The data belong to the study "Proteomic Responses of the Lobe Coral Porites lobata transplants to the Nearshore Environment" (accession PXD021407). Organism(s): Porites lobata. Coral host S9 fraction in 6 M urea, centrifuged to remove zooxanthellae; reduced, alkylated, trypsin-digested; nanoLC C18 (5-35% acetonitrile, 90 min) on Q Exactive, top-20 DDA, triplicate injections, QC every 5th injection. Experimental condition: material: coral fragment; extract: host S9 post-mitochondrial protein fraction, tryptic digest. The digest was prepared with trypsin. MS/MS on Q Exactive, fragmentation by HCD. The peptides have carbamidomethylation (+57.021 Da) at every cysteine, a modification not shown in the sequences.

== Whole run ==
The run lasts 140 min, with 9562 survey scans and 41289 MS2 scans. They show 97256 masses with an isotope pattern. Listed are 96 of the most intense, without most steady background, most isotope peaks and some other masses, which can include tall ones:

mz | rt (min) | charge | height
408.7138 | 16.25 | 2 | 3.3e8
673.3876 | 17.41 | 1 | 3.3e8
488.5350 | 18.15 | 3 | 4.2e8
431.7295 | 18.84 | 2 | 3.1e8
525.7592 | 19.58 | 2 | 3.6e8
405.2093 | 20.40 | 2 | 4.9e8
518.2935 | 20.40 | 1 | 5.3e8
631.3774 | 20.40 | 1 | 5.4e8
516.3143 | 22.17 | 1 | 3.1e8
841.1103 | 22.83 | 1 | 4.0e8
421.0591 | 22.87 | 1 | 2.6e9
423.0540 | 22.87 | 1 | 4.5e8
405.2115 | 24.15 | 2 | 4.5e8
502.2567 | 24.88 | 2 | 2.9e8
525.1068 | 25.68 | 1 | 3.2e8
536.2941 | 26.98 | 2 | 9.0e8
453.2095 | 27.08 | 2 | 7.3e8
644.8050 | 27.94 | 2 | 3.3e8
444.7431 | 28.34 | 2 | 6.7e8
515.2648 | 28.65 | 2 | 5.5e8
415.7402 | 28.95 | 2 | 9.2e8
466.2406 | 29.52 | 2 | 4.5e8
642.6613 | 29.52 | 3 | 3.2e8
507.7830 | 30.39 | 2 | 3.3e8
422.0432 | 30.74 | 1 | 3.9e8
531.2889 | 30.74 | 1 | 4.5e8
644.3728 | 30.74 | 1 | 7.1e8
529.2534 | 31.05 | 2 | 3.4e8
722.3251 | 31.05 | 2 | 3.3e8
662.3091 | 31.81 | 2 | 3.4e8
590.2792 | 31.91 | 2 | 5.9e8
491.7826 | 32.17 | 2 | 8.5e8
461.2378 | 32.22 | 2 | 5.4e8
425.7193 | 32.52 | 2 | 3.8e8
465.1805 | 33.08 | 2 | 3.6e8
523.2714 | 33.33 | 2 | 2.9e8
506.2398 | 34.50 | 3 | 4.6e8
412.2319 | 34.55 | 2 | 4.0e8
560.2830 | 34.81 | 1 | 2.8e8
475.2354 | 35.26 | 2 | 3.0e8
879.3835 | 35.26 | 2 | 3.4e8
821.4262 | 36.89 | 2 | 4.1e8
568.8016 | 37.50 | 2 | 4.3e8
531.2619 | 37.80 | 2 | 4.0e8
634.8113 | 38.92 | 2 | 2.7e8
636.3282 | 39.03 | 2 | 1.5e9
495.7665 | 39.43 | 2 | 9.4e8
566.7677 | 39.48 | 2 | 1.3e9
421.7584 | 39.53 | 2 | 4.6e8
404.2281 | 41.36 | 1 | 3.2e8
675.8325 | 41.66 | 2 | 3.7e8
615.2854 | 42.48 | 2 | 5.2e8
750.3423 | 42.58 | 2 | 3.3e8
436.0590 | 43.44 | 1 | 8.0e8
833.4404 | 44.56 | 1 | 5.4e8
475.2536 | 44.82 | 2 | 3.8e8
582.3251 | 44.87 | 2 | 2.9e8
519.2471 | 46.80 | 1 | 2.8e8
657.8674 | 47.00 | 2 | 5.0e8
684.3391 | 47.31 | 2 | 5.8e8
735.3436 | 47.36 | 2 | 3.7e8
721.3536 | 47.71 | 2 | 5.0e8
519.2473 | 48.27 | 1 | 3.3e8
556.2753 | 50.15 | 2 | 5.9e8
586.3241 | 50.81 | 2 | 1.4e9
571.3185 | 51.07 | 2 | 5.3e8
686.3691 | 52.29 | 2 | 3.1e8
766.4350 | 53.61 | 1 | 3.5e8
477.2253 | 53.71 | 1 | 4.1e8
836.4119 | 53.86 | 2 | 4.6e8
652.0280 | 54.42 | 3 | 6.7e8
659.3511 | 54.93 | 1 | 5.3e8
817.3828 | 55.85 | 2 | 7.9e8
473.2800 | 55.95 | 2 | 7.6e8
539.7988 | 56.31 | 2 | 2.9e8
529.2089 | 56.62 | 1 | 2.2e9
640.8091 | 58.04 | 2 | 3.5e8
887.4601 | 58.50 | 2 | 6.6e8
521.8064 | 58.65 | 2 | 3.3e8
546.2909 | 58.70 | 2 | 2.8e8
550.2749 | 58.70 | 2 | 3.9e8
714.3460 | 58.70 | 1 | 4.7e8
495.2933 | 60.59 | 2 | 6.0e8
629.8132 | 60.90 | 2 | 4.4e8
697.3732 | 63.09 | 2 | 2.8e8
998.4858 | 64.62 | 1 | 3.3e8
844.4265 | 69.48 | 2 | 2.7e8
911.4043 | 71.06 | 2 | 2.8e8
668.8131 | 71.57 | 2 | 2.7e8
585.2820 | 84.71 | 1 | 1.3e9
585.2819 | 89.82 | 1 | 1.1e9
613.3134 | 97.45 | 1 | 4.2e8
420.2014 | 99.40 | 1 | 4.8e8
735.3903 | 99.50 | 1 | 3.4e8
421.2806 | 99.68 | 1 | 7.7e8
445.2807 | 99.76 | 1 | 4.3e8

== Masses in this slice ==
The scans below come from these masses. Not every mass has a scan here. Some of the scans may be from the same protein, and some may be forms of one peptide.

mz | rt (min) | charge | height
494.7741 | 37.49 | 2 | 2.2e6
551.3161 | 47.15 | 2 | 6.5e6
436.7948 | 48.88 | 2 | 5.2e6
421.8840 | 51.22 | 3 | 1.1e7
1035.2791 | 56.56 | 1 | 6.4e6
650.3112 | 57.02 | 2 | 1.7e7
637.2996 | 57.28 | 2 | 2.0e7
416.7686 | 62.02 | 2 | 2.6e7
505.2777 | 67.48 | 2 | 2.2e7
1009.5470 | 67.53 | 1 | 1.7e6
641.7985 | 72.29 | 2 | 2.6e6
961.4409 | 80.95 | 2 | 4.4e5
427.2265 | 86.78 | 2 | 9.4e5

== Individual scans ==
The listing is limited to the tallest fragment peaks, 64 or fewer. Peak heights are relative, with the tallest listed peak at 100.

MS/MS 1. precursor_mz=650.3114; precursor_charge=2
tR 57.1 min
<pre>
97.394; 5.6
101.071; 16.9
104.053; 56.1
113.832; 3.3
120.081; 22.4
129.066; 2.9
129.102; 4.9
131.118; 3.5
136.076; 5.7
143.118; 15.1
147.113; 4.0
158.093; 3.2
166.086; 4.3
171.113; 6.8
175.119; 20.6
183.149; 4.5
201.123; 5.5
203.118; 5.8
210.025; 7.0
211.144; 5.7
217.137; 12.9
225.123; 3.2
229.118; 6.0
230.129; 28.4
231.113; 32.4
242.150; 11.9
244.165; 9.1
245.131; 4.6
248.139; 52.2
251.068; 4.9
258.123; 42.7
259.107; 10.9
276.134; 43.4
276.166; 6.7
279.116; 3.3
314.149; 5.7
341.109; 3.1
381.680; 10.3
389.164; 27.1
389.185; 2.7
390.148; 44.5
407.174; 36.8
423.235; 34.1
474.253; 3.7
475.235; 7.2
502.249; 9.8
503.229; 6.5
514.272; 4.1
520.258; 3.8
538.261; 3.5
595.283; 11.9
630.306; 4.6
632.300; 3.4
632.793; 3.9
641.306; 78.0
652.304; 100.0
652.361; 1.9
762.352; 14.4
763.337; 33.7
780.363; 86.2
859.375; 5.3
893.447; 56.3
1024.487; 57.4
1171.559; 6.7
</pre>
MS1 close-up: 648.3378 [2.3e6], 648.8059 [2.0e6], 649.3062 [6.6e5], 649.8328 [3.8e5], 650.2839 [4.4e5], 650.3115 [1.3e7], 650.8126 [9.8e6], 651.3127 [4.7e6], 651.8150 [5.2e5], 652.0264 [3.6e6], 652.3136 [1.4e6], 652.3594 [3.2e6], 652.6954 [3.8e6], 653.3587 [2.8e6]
What it could be:
1. QFMIQGGDFTR, 99%
Source protein: Peptidyl-prolyl cis-trans isomerase (PLOB_00037165, A0ABN8S914)
Explained peaks:
* 652.30 = y6
* 780.36 = y7
* 641.31 = precursor-H2O 2+
* 1024.49 = y9
* 893.45 = y8
* 104.05 = imm. M
* 248.14 = a2
* 390.15 = b3-NH3
* 276.13 = b2
* 258.12 = b2-H2O
* 407.17 = b3
* 423.24 = y3
* 763.34 = y7-NH3
* 389.16 = b3-H2O
* 120.08 = imm. F
* 175.12 = y1
* 101.07 = a1
* 762.35 = b7
* 217.14 = internal-MI-CO
* 242.15 = internal-IQ
* 595.28 = y5
* 259.11 = b2-NH3
* 381.68 = y7-H2O 2+
* 502.25 = b4-H2O
* 276.17 = y2
* 1171.56 = y10
* 503.23 = b4-NH3
* 859.38 = b8-H2O
* 245.13 = internal-MI
* 630.31 = b5-H2O
* 520.26 = b4
* 538.26 = y4
* 279.12 = internal-FM
* 158.09 = y1-NH3

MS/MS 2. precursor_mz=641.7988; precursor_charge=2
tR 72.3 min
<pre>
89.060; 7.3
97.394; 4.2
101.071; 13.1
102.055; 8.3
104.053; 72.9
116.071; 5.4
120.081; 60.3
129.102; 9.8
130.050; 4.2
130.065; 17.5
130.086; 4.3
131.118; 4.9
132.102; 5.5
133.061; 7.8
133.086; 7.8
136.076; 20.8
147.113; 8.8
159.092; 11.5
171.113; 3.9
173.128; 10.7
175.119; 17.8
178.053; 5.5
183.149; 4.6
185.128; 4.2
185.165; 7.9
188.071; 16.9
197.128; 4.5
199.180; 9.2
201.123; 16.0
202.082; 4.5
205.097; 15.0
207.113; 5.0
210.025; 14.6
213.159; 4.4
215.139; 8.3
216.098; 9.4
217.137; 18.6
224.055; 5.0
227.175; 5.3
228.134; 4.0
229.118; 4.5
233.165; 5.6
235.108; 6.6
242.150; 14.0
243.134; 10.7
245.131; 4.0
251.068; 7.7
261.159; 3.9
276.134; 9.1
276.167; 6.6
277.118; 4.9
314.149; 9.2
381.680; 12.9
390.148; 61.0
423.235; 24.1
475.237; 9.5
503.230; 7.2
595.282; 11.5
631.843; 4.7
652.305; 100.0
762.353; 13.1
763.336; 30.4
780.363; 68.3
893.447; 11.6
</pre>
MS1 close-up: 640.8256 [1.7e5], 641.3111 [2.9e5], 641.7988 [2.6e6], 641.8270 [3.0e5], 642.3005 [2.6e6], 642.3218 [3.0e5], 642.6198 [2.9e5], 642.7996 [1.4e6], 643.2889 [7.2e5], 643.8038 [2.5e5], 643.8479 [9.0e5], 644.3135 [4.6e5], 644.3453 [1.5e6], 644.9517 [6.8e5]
Compared with scan 1, the neutral mass is about 17.03 Da lighter. Shared peaks include that scan's y1, y2, y3, y5, y6, y7 and y8. Moved by the same mass: scan 1's b3 to 390.15, b4 to 503.23.
What it could be:
1. [-17.0265]-QFMIQGGDFTR, 99%
Source protein: Peptidyl-prolyl cis-trans isomerase (PLOB_00037165, A0ABN8S914)
Explained peaks:
* 652.31 = y6
* 104.05 = imm. M
* 780.36 = y7
* 390.15 = b3
* 120.08 = imm. F
* 763.34 = y7-NH3
* 423.24 = y3
* 217.14 = internal-MI-CO
* 175.12 = y1
* 242.15 = internal-IQ
* 101.07 = imm. Q
* 762.35 = y7-H2O
* 381.68 = y7-H2O 2+
* 893.45 = y8
* 595.28 = y5
* 475.24 = a4
* 503.23 = b4
* 276.17 = y2
* 245.13 = internal-MI

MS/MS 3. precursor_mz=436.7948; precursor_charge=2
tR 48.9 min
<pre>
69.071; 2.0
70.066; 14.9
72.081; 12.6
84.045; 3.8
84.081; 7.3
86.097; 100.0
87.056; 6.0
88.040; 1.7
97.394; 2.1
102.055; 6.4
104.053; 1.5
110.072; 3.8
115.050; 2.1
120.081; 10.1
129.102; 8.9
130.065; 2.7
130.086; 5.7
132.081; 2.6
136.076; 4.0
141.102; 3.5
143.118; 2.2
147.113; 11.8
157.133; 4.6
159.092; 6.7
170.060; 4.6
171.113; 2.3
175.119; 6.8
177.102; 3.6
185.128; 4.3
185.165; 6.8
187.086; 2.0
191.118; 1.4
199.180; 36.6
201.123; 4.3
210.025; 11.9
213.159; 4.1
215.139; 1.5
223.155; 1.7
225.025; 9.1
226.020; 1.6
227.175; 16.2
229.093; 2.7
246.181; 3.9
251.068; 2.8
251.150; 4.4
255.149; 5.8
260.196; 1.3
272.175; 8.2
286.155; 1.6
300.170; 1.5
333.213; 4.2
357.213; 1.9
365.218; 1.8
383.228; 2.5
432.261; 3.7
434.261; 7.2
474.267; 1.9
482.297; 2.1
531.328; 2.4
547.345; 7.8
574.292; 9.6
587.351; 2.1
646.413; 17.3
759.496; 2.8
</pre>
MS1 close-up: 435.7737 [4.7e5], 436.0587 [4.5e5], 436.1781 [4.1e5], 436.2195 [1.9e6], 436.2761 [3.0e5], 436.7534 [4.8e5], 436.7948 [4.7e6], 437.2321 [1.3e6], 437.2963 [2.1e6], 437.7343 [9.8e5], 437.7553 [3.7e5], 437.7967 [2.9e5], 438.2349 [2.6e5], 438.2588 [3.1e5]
What it could be:
1. ILVITSVK, 98%
Source protein: LIM interaction domain-containing protein (PLOB_00025662, A0ABN8NQR5)
Explained peaks:
* 86.10 = imm. L/I
* 199.18 = a2
* 646.41 = y6
* 227.18 = b2
* 72.08 = imm. V
* 147.11 = y1
* 129.10 = y1-H2O
* 547.35 = y5
* 84.08 = imm. K-NH3
* 434.26 = y4
* 185.17 = internal-LV-CO
* 130.09 = y1-NH3
* 333.21 = y3
* 213.16 = internal-LV
* 246.18 = y2
* 759.50 = y7
* 215.14 = internal-IT

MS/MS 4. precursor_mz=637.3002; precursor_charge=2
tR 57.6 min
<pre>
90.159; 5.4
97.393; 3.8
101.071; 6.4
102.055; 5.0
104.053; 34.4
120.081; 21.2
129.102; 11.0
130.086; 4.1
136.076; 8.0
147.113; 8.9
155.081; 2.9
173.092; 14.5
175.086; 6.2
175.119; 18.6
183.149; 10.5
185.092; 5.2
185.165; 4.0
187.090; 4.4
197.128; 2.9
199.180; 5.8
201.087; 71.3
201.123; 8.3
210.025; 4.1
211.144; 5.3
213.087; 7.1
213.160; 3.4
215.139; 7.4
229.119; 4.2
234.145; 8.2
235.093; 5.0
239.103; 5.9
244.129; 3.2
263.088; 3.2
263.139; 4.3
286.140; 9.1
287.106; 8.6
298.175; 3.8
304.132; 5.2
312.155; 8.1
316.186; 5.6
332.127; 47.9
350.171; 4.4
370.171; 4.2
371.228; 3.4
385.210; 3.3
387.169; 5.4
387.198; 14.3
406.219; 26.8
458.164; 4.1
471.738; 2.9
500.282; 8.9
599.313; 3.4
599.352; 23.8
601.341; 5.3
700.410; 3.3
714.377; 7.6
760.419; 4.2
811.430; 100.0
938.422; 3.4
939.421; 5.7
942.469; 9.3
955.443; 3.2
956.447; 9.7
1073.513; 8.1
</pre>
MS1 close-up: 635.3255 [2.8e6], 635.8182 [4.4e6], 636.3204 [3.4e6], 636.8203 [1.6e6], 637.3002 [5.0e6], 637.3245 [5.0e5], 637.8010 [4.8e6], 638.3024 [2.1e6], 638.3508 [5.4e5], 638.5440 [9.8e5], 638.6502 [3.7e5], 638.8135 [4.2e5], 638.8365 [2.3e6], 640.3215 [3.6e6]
What it could be:
1. AEMMPDVLPDR, 75%
Explained peaks:
* 811.43 = y7
* 201.09 = b2
* 332.13 = b3
* 104.05 = imm. M
* 406.22 = y7 2+
* 599.35 = y5
* 175.12 = y1
* 173.09 = a2
* 387.20 = y3
* 183.15 = internal-LP-CO
* 942.47 = y8
* 500.28 = y4
* 312.16 = internal-PDV
* 1073.51 = y9
* 714.38 = y6
* 213.09 = internal-PD
* 211.14 = internal-LP
* 185.09 = internal-PD-CO
* 304.13 = a3
* 102.06 = imm. E
* 235.09 = internal-MM-CO
* 370.17 = y3-NH3
* 185.17 = internal-VL-CO
* 213.16 = internal-VL
* 263.09 = internal-MM
* 471.74 = y8 2+

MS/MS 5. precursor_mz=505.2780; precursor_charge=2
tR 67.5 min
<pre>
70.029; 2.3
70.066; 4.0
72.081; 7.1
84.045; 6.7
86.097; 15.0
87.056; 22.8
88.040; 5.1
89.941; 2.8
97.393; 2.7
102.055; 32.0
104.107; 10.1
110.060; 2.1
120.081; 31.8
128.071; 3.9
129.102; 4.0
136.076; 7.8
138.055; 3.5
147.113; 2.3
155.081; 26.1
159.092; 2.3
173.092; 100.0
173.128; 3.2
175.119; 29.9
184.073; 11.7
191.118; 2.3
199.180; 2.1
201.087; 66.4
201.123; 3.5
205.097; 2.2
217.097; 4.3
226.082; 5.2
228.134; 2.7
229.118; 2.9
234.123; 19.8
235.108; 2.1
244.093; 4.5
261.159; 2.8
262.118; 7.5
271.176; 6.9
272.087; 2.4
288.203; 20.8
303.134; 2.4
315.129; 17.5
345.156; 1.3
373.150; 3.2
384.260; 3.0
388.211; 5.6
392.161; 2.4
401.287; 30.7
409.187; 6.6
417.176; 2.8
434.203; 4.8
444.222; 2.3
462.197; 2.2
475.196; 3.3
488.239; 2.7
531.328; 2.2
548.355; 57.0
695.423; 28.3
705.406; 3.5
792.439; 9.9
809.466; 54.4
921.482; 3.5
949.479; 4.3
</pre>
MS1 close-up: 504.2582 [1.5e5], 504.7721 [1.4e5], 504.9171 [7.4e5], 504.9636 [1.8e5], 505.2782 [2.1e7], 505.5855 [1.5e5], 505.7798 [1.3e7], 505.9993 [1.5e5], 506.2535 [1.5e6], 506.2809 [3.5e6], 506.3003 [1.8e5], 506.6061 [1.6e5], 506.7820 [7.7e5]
What it could be:
1. AENFFILR, 99%
Source protein: Actin-related protein 2/3 complex subunit 4 (PLOB_00037093, A0ABN8P8F2)
Explained peaks:
* 173.09 = a2
* 201.09 = b2
* 548.36 = y4
* 809.47 = y6
* 102.06 = imm. E
* 120.08 = imm. F
* 401.29 = y3
* 175.12 = y1
* 695.42 = y5
* 87.06 = imm. N
* 288.20 = y2
* 234.12 = internal-NF-CO
* 315.13 = b3
* 86.10 = imm. L/I
* 792.44 = y6-NH3
* 262.12 = internal-NF
* 271.18 = y2-NH3
* 84.05 = imm. E-H2O
* 409.19 = internal-NFF
* 226.08 = internal-EN-H2O
* 434.20 = a4
* 244.09 = internal-EN
* 921.48 = y7-NH3
* 384.26 = y3-NH3
* 261.16 = internal-FI
* 531.33 = y4-NH3
* 462.20 = b4

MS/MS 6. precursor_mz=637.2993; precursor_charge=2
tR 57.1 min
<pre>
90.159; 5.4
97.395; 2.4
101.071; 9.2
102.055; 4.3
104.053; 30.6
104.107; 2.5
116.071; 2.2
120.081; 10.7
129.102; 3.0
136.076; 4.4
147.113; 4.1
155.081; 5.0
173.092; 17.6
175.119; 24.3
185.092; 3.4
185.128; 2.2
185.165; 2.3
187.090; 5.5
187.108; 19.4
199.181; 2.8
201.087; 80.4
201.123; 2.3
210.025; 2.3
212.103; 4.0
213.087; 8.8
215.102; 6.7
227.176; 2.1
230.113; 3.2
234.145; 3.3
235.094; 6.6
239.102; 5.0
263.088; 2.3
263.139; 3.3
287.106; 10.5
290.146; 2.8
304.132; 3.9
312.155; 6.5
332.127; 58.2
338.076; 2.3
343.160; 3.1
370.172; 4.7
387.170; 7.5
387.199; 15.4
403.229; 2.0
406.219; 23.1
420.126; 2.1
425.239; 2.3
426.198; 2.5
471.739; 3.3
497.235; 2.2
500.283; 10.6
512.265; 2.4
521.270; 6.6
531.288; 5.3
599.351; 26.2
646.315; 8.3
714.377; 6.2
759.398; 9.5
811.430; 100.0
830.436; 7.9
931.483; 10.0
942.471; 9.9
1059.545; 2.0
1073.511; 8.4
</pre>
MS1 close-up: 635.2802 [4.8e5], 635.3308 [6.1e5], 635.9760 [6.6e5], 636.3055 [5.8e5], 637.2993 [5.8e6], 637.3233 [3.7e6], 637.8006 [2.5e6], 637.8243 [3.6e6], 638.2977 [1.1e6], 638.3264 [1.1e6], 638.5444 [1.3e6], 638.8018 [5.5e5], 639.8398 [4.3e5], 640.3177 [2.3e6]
What it could be:
1. AEMMPDVLPDR, 75%
Explained peaks:
* 811.43 = y7
* 201.09 = b2
* 332.13 = b3
* 104.05 = imm. M
* 599.35 = y5
* 175.12 = y1
* 406.22 = y7 2+
* 187.11 = internal-DV-CO
* 173.09 = a2
* 387.20 = y3
* 500.28 = y4
* 942.47 = y8
* 213.09 = internal-PD
* 1073.51 = y9
* 215.10 = internal-DV
* 235.09 = internal-MM-CO
* 312.16 = internal-PDV
* 714.38 = y6
* 370.17 = y3-NH3
* 102.06 = imm. E
* 304.13 = a3
* 185.09 = internal-PD-CO
* 471.74 = y8 2+
* 290.15 = y2
* 263.09 = internal-MM
* 425.24 = internal-PDVL

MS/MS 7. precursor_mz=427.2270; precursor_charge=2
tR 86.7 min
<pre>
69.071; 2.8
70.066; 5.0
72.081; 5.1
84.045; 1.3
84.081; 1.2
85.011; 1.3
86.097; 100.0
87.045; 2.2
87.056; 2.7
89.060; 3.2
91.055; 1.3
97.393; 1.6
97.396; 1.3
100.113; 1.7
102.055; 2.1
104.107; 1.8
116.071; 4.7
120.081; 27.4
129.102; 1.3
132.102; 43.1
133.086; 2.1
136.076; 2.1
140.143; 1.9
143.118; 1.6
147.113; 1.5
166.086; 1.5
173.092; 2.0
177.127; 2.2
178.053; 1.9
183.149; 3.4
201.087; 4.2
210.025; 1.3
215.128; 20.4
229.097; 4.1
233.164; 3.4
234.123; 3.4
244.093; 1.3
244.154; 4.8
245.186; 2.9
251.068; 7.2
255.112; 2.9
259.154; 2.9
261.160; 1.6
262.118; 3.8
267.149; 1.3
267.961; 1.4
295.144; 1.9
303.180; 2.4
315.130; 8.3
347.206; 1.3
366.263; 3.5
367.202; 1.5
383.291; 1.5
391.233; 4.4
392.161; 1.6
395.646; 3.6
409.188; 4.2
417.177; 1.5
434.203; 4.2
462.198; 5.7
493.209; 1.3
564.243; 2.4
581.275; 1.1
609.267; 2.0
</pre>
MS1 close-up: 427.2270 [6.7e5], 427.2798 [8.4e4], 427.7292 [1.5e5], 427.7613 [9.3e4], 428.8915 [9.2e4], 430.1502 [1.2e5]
Compared with scan 5, the neutral mass is about 156.10 Da lighter. Recurring here: scan 5's b2, b3 and b4. Shifted by that mass: that scan's y2 to 132.10 (y1 here), y3 to 245.19 (y2 here).
What it could be:
1. AENFFIL, 70%
2. AENFFLL, 20%
I/L variants: identical fragment masses.
Source protein: Actin-related protein 2/3 complex subunit 4 (PLOB_00037093, A0ABN8P8F2)
Explained peaks for the first candidate:
* 86.10 = imm. L/I
* 132.10 = y1
* 120.08 = imm. F
* 315.13 = b3
* 462.20 = b4
* 409.19 = internal-NFF
* 434.20 = a4
* 201.09 = b2
* 262.12 = internal-NF
* 233.16 = internal-FI-CO
* 234.12 = internal-NF-CO
* 245.19 = y2
* 87.06 = imm. N
* 102.06 = imm. E
* 173.09 = a2
* 609.27 = b5
* 295.14 = internal-FF
* 261.16 = internal-FI
* 84.05 = imm. E-H2O
* 244.09 = internal-EN
* 267.15 = internal-FF-CO
* 581.28 = a5

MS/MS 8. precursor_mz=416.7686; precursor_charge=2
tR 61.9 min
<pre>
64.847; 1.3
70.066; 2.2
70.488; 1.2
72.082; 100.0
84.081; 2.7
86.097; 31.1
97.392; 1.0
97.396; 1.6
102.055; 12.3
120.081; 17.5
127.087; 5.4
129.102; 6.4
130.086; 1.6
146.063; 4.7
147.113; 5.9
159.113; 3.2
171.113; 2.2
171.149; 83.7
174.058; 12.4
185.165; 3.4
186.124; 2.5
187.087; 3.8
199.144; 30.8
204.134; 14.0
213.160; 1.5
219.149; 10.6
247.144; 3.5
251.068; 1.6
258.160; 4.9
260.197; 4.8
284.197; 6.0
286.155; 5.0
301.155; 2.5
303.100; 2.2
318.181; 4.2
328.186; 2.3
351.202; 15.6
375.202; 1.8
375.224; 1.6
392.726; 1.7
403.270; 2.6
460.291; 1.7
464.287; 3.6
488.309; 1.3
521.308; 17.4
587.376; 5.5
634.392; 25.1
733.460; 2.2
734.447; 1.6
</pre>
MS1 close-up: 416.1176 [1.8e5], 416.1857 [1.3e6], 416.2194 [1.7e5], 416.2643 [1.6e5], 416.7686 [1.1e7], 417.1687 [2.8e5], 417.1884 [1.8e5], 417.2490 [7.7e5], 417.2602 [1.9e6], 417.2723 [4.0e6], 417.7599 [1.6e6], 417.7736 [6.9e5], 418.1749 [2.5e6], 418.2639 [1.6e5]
What it could be:
1. VVIGLFGK, 98%
Source protein: Peptidyl-prolyl cis-trans isomerase (PLOB_00037165, A0ABN8S914)
Explained peaks:
* 72.08 = imm. V
* 171.15 = a2
* 86.10 = imm. L/I
* 199.14 = b2
* 634.39 = y6
* 120.08 = imm. F
* 521.31 = y5
* 351.20 = y3
* 204.13 = y2
* 129.10 = y1-H2O
* 284.20 = internal-IGL
* 147.11 = y1
* 318.18 = internal-GLF
* 464.29 = y4
* 185.17 = internal-VI-CO
* 84.08 = imm. K-NH3
* 186.12 = y2-H2O
* 733.46 = y7
* 171.11 = internal-IG
* 375.20 = internal-GLFG
* 130.09 = y1-NH3
* 213.16 = internal-VI

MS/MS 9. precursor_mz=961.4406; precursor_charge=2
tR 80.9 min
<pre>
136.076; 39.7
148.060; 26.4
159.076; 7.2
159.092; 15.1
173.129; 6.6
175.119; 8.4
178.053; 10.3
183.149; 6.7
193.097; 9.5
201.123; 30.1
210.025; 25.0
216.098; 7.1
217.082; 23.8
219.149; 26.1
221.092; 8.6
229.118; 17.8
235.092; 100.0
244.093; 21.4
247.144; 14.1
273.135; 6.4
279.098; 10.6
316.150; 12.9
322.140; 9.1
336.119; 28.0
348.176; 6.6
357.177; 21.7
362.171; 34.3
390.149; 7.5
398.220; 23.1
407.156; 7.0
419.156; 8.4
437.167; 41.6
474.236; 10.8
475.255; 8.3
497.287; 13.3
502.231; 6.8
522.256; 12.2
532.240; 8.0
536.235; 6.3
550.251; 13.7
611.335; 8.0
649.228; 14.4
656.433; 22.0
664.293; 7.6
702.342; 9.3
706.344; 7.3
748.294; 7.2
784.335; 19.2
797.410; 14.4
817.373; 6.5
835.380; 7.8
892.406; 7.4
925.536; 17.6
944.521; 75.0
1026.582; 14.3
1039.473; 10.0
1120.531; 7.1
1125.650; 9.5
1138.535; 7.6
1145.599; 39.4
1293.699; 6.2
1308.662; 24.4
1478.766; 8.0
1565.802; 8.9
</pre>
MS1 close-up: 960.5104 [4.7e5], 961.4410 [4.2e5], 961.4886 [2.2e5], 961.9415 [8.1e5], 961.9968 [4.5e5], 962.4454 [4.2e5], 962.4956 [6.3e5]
What it could be:
1. FVDLSGDTFGVTGYDLSE, 99%
Source protein: LIM interaction domain-containing protein (PLOB_00025662, A0ABN8NQR5)
Explained peaks:
* 235.09 = y2
* 437.17 = internal-TGYD
* 136.08 = imm. Y
* 362.17 = b3
* 336.12 = internal-GYD
* 148.06 = y1
* 219.15 = a2
* 217.08 = y2-H2O
* 784.34 = y7
* 247.14 = b2
* 316.15 = internal-DLS
* 1039.47 = b10
* 322.14 = internal-TGY
* 475.26 = b4
* 835.38 = b8
* 1138.54 = b11
* 1120.53 = b11-H2O
* 348.18 = y3
* 817.37 = b8-H2O

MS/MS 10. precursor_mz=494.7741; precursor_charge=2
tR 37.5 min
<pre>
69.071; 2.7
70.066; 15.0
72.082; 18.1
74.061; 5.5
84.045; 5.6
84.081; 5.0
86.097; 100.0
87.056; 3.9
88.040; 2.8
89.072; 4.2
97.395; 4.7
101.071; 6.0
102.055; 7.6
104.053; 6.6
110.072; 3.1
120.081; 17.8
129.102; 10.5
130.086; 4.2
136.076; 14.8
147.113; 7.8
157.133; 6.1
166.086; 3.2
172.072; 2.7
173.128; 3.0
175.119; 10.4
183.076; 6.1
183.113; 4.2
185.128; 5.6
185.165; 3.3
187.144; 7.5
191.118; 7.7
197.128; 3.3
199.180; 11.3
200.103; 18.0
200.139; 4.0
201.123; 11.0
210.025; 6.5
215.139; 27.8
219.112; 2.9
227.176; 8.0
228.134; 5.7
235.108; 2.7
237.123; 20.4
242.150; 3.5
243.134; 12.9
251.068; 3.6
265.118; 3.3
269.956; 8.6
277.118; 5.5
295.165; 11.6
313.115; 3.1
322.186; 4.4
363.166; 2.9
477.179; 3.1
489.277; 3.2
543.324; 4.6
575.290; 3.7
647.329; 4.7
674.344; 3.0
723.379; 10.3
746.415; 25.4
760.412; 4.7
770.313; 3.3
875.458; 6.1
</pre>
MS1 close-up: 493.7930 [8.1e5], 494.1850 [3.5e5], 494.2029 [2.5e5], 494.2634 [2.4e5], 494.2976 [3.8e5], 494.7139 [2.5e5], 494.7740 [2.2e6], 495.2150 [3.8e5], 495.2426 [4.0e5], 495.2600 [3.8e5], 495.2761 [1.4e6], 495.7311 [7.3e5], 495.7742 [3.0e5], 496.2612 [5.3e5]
What it could be:
1. IEGSINSLR, 50%
Source protein: Actin-related protein 2/3 complex subunit 4 (PLOB_00037093, A0ABN8P8F2), if the peptide is right
Explained peaks:
* 86.10 = imm. L/I
* 215.14 = a2
* 746.42 = y7
* 243.13 = b2
* 175.12 = y1
* 102.06 = imm. E
* 875.46 = y8
* 84.05 = imm. E-H2O
* 87.06 = imm. N
* 489.28 = y4

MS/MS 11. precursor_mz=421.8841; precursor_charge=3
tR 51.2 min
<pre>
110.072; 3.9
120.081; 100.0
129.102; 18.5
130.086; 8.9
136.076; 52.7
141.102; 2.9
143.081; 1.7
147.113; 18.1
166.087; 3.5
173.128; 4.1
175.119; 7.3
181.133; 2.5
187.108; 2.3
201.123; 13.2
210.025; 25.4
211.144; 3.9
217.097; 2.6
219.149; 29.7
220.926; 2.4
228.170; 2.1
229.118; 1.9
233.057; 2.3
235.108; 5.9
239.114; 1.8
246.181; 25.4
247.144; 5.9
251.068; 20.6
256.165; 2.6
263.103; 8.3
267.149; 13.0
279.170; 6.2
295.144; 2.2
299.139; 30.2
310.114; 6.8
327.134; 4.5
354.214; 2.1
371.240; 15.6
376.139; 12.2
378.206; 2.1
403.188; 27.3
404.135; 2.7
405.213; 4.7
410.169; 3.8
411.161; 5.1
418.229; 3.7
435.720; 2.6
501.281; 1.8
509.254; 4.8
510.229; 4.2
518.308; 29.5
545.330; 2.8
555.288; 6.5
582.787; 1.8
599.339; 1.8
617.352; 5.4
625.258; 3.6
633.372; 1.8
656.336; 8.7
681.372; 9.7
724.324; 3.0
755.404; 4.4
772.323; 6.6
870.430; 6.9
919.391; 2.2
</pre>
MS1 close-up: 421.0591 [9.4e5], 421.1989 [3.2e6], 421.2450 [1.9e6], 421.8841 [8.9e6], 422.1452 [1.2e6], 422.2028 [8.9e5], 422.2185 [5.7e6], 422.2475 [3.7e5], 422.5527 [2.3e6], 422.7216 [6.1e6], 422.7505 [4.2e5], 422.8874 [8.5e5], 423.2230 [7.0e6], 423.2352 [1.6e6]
What it could be:
1. VFFDVTHGDVK, 99%
Source protein: Peptidyl-prolyl cis-trans isomerase (PLOB_00037165, A0ABN8S914)
Explained peaks:
* 120.08 = imm. F
* 219.15 = a2
* 246.18 = y2
* 129.10 = y1-H2O
* 147.11 = y1
* 130.09 = y1-NH3
* 656.34 = y6
* 870.43 = y8
* 310.11 = internal-HGD
* 555.29 = y5
* 247.14 = b2
* 411.16 = internal-THGD
* 509.25 = y9 2+
* 755.40 = y7
* 110.07 = imm. H
* 410.17 = internal-FFD
* 418.23 = y4
* 435.72 = y8 2+
* 228.17 = y2-H2O
* 378.21 = y7 2+
* 582.79 = y10 2+

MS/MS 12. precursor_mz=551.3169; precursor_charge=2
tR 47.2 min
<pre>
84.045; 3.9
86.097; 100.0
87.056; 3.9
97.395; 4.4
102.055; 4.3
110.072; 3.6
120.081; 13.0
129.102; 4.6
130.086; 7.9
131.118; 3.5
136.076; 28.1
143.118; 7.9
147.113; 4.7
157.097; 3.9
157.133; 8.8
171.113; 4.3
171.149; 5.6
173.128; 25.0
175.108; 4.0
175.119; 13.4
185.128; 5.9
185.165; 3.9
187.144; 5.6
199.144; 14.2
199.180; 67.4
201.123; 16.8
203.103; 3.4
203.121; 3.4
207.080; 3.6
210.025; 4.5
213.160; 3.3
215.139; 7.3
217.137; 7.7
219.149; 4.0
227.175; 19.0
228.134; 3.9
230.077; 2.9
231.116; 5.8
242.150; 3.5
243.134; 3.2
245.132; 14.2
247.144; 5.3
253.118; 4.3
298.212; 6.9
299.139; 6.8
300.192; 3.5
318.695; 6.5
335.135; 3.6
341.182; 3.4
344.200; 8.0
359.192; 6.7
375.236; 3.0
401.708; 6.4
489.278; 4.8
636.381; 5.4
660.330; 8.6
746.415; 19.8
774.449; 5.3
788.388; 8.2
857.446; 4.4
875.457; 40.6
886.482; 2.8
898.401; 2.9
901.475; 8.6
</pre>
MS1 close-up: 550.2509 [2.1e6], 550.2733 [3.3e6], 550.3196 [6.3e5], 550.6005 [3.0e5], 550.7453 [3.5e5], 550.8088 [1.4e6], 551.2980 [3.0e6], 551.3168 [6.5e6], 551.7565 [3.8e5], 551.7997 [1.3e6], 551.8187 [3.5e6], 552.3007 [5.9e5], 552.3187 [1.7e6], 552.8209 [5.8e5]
What it could be:
1. LIEGSINSLR, 99%
Source protein: Actin-related protein 2/3 complex subunit 4 (PLOB_00037093, A0ABN8P8F2)
Explained peaks:
* 86.10 = imm. L/I
* 199.18 = a2
* 875.46 = y8
* 173.13 = internal-SI-CO
* 746.42 = y7
* 227.18 = b2
* 201.12 = internal-SI
* 175.12 = y1
* 215.14 = internal-IE-CO
* 489.28 = y4
* 857.45 = y8-H2O
* 102.06 = imm. E
* 84.05 = imm. E-H2O
* 228.13 = internal-IN
* 87.06 = imm. N
* 243.13 = internal-IE
* 375.24 = y3

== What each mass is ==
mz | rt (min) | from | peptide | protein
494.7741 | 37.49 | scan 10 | IEGSINSLR (uncertain) | Actin-related protein 2/3 complex subunit 4 (A0ABN8P8F2), if the peptide is right
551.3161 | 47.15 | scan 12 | LIEGSINSLR | Actin-related protein 2/3 complex subunit 4 (A0ABN8P8F2)
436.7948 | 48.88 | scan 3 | ILVITSVK | LIM interaction domain-containing protein (A0ABN8NQR5)
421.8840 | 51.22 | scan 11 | VFFDVTHGDVK | Peptidyl-prolyl cis-trans isomerase (A0ABN8S914)
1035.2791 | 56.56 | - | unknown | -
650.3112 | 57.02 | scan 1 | QFMIQGGDFTR | Peptidyl-prolyl cis-trans isomerase (A0ABN8S914)
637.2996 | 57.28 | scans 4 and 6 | AEMMPDVLPDR (uncertain) | -
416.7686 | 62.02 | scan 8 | VVIGLFGK | Peptidyl-prolyl cis-trans isomerase (A0ABN8S914)
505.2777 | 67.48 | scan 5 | AENFFILR | Actin-related protein 2/3 complex subunit 4 (A0ABN8P8F2)
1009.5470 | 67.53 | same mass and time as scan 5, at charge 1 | AENFFILR | Actin-related protein 2/3 complex subunit 4 (A0ABN8P8F2)
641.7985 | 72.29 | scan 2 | [-17.0265]-QFMIQGGDFTR | Peptidyl-prolyl cis-trans isomerase (A0ABN8S914)
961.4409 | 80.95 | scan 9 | FVDLSGDTFGVTGYDLSE | LIM interaction domain-containing protein (A0ABN8NQR5)
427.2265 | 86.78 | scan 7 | AENFFIL (I or L uncertain) | Actin-related protein 2/3 complex subunit 4 (A0ABN8P8F2)

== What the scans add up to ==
- Scans 1, 2, 8 and 11: 3 peptides of Peptidyl-prolyl cis-trans isomerase (PLOB_00037165, A0ABN8S914). These scans cover residues 46-56, 60-67 and 99-109 of its 262 residues.
- Scans 3 and 9: 2 peptides of LIM interaction domain-containing protein (PLOB_00025662, A0ABN8NQR5). These scans cover residues 84-91 and 299-316 of its 784 residues.
- Scans 5, 7 and 12: 3 peptides of Actin-related protein 2/3 complex subunit 4 (PLOB_00037093, A0ABN8P8F2). These scans cover residues 62-71 and 98-105 of its 168 residues. Scan 10 may belong here too.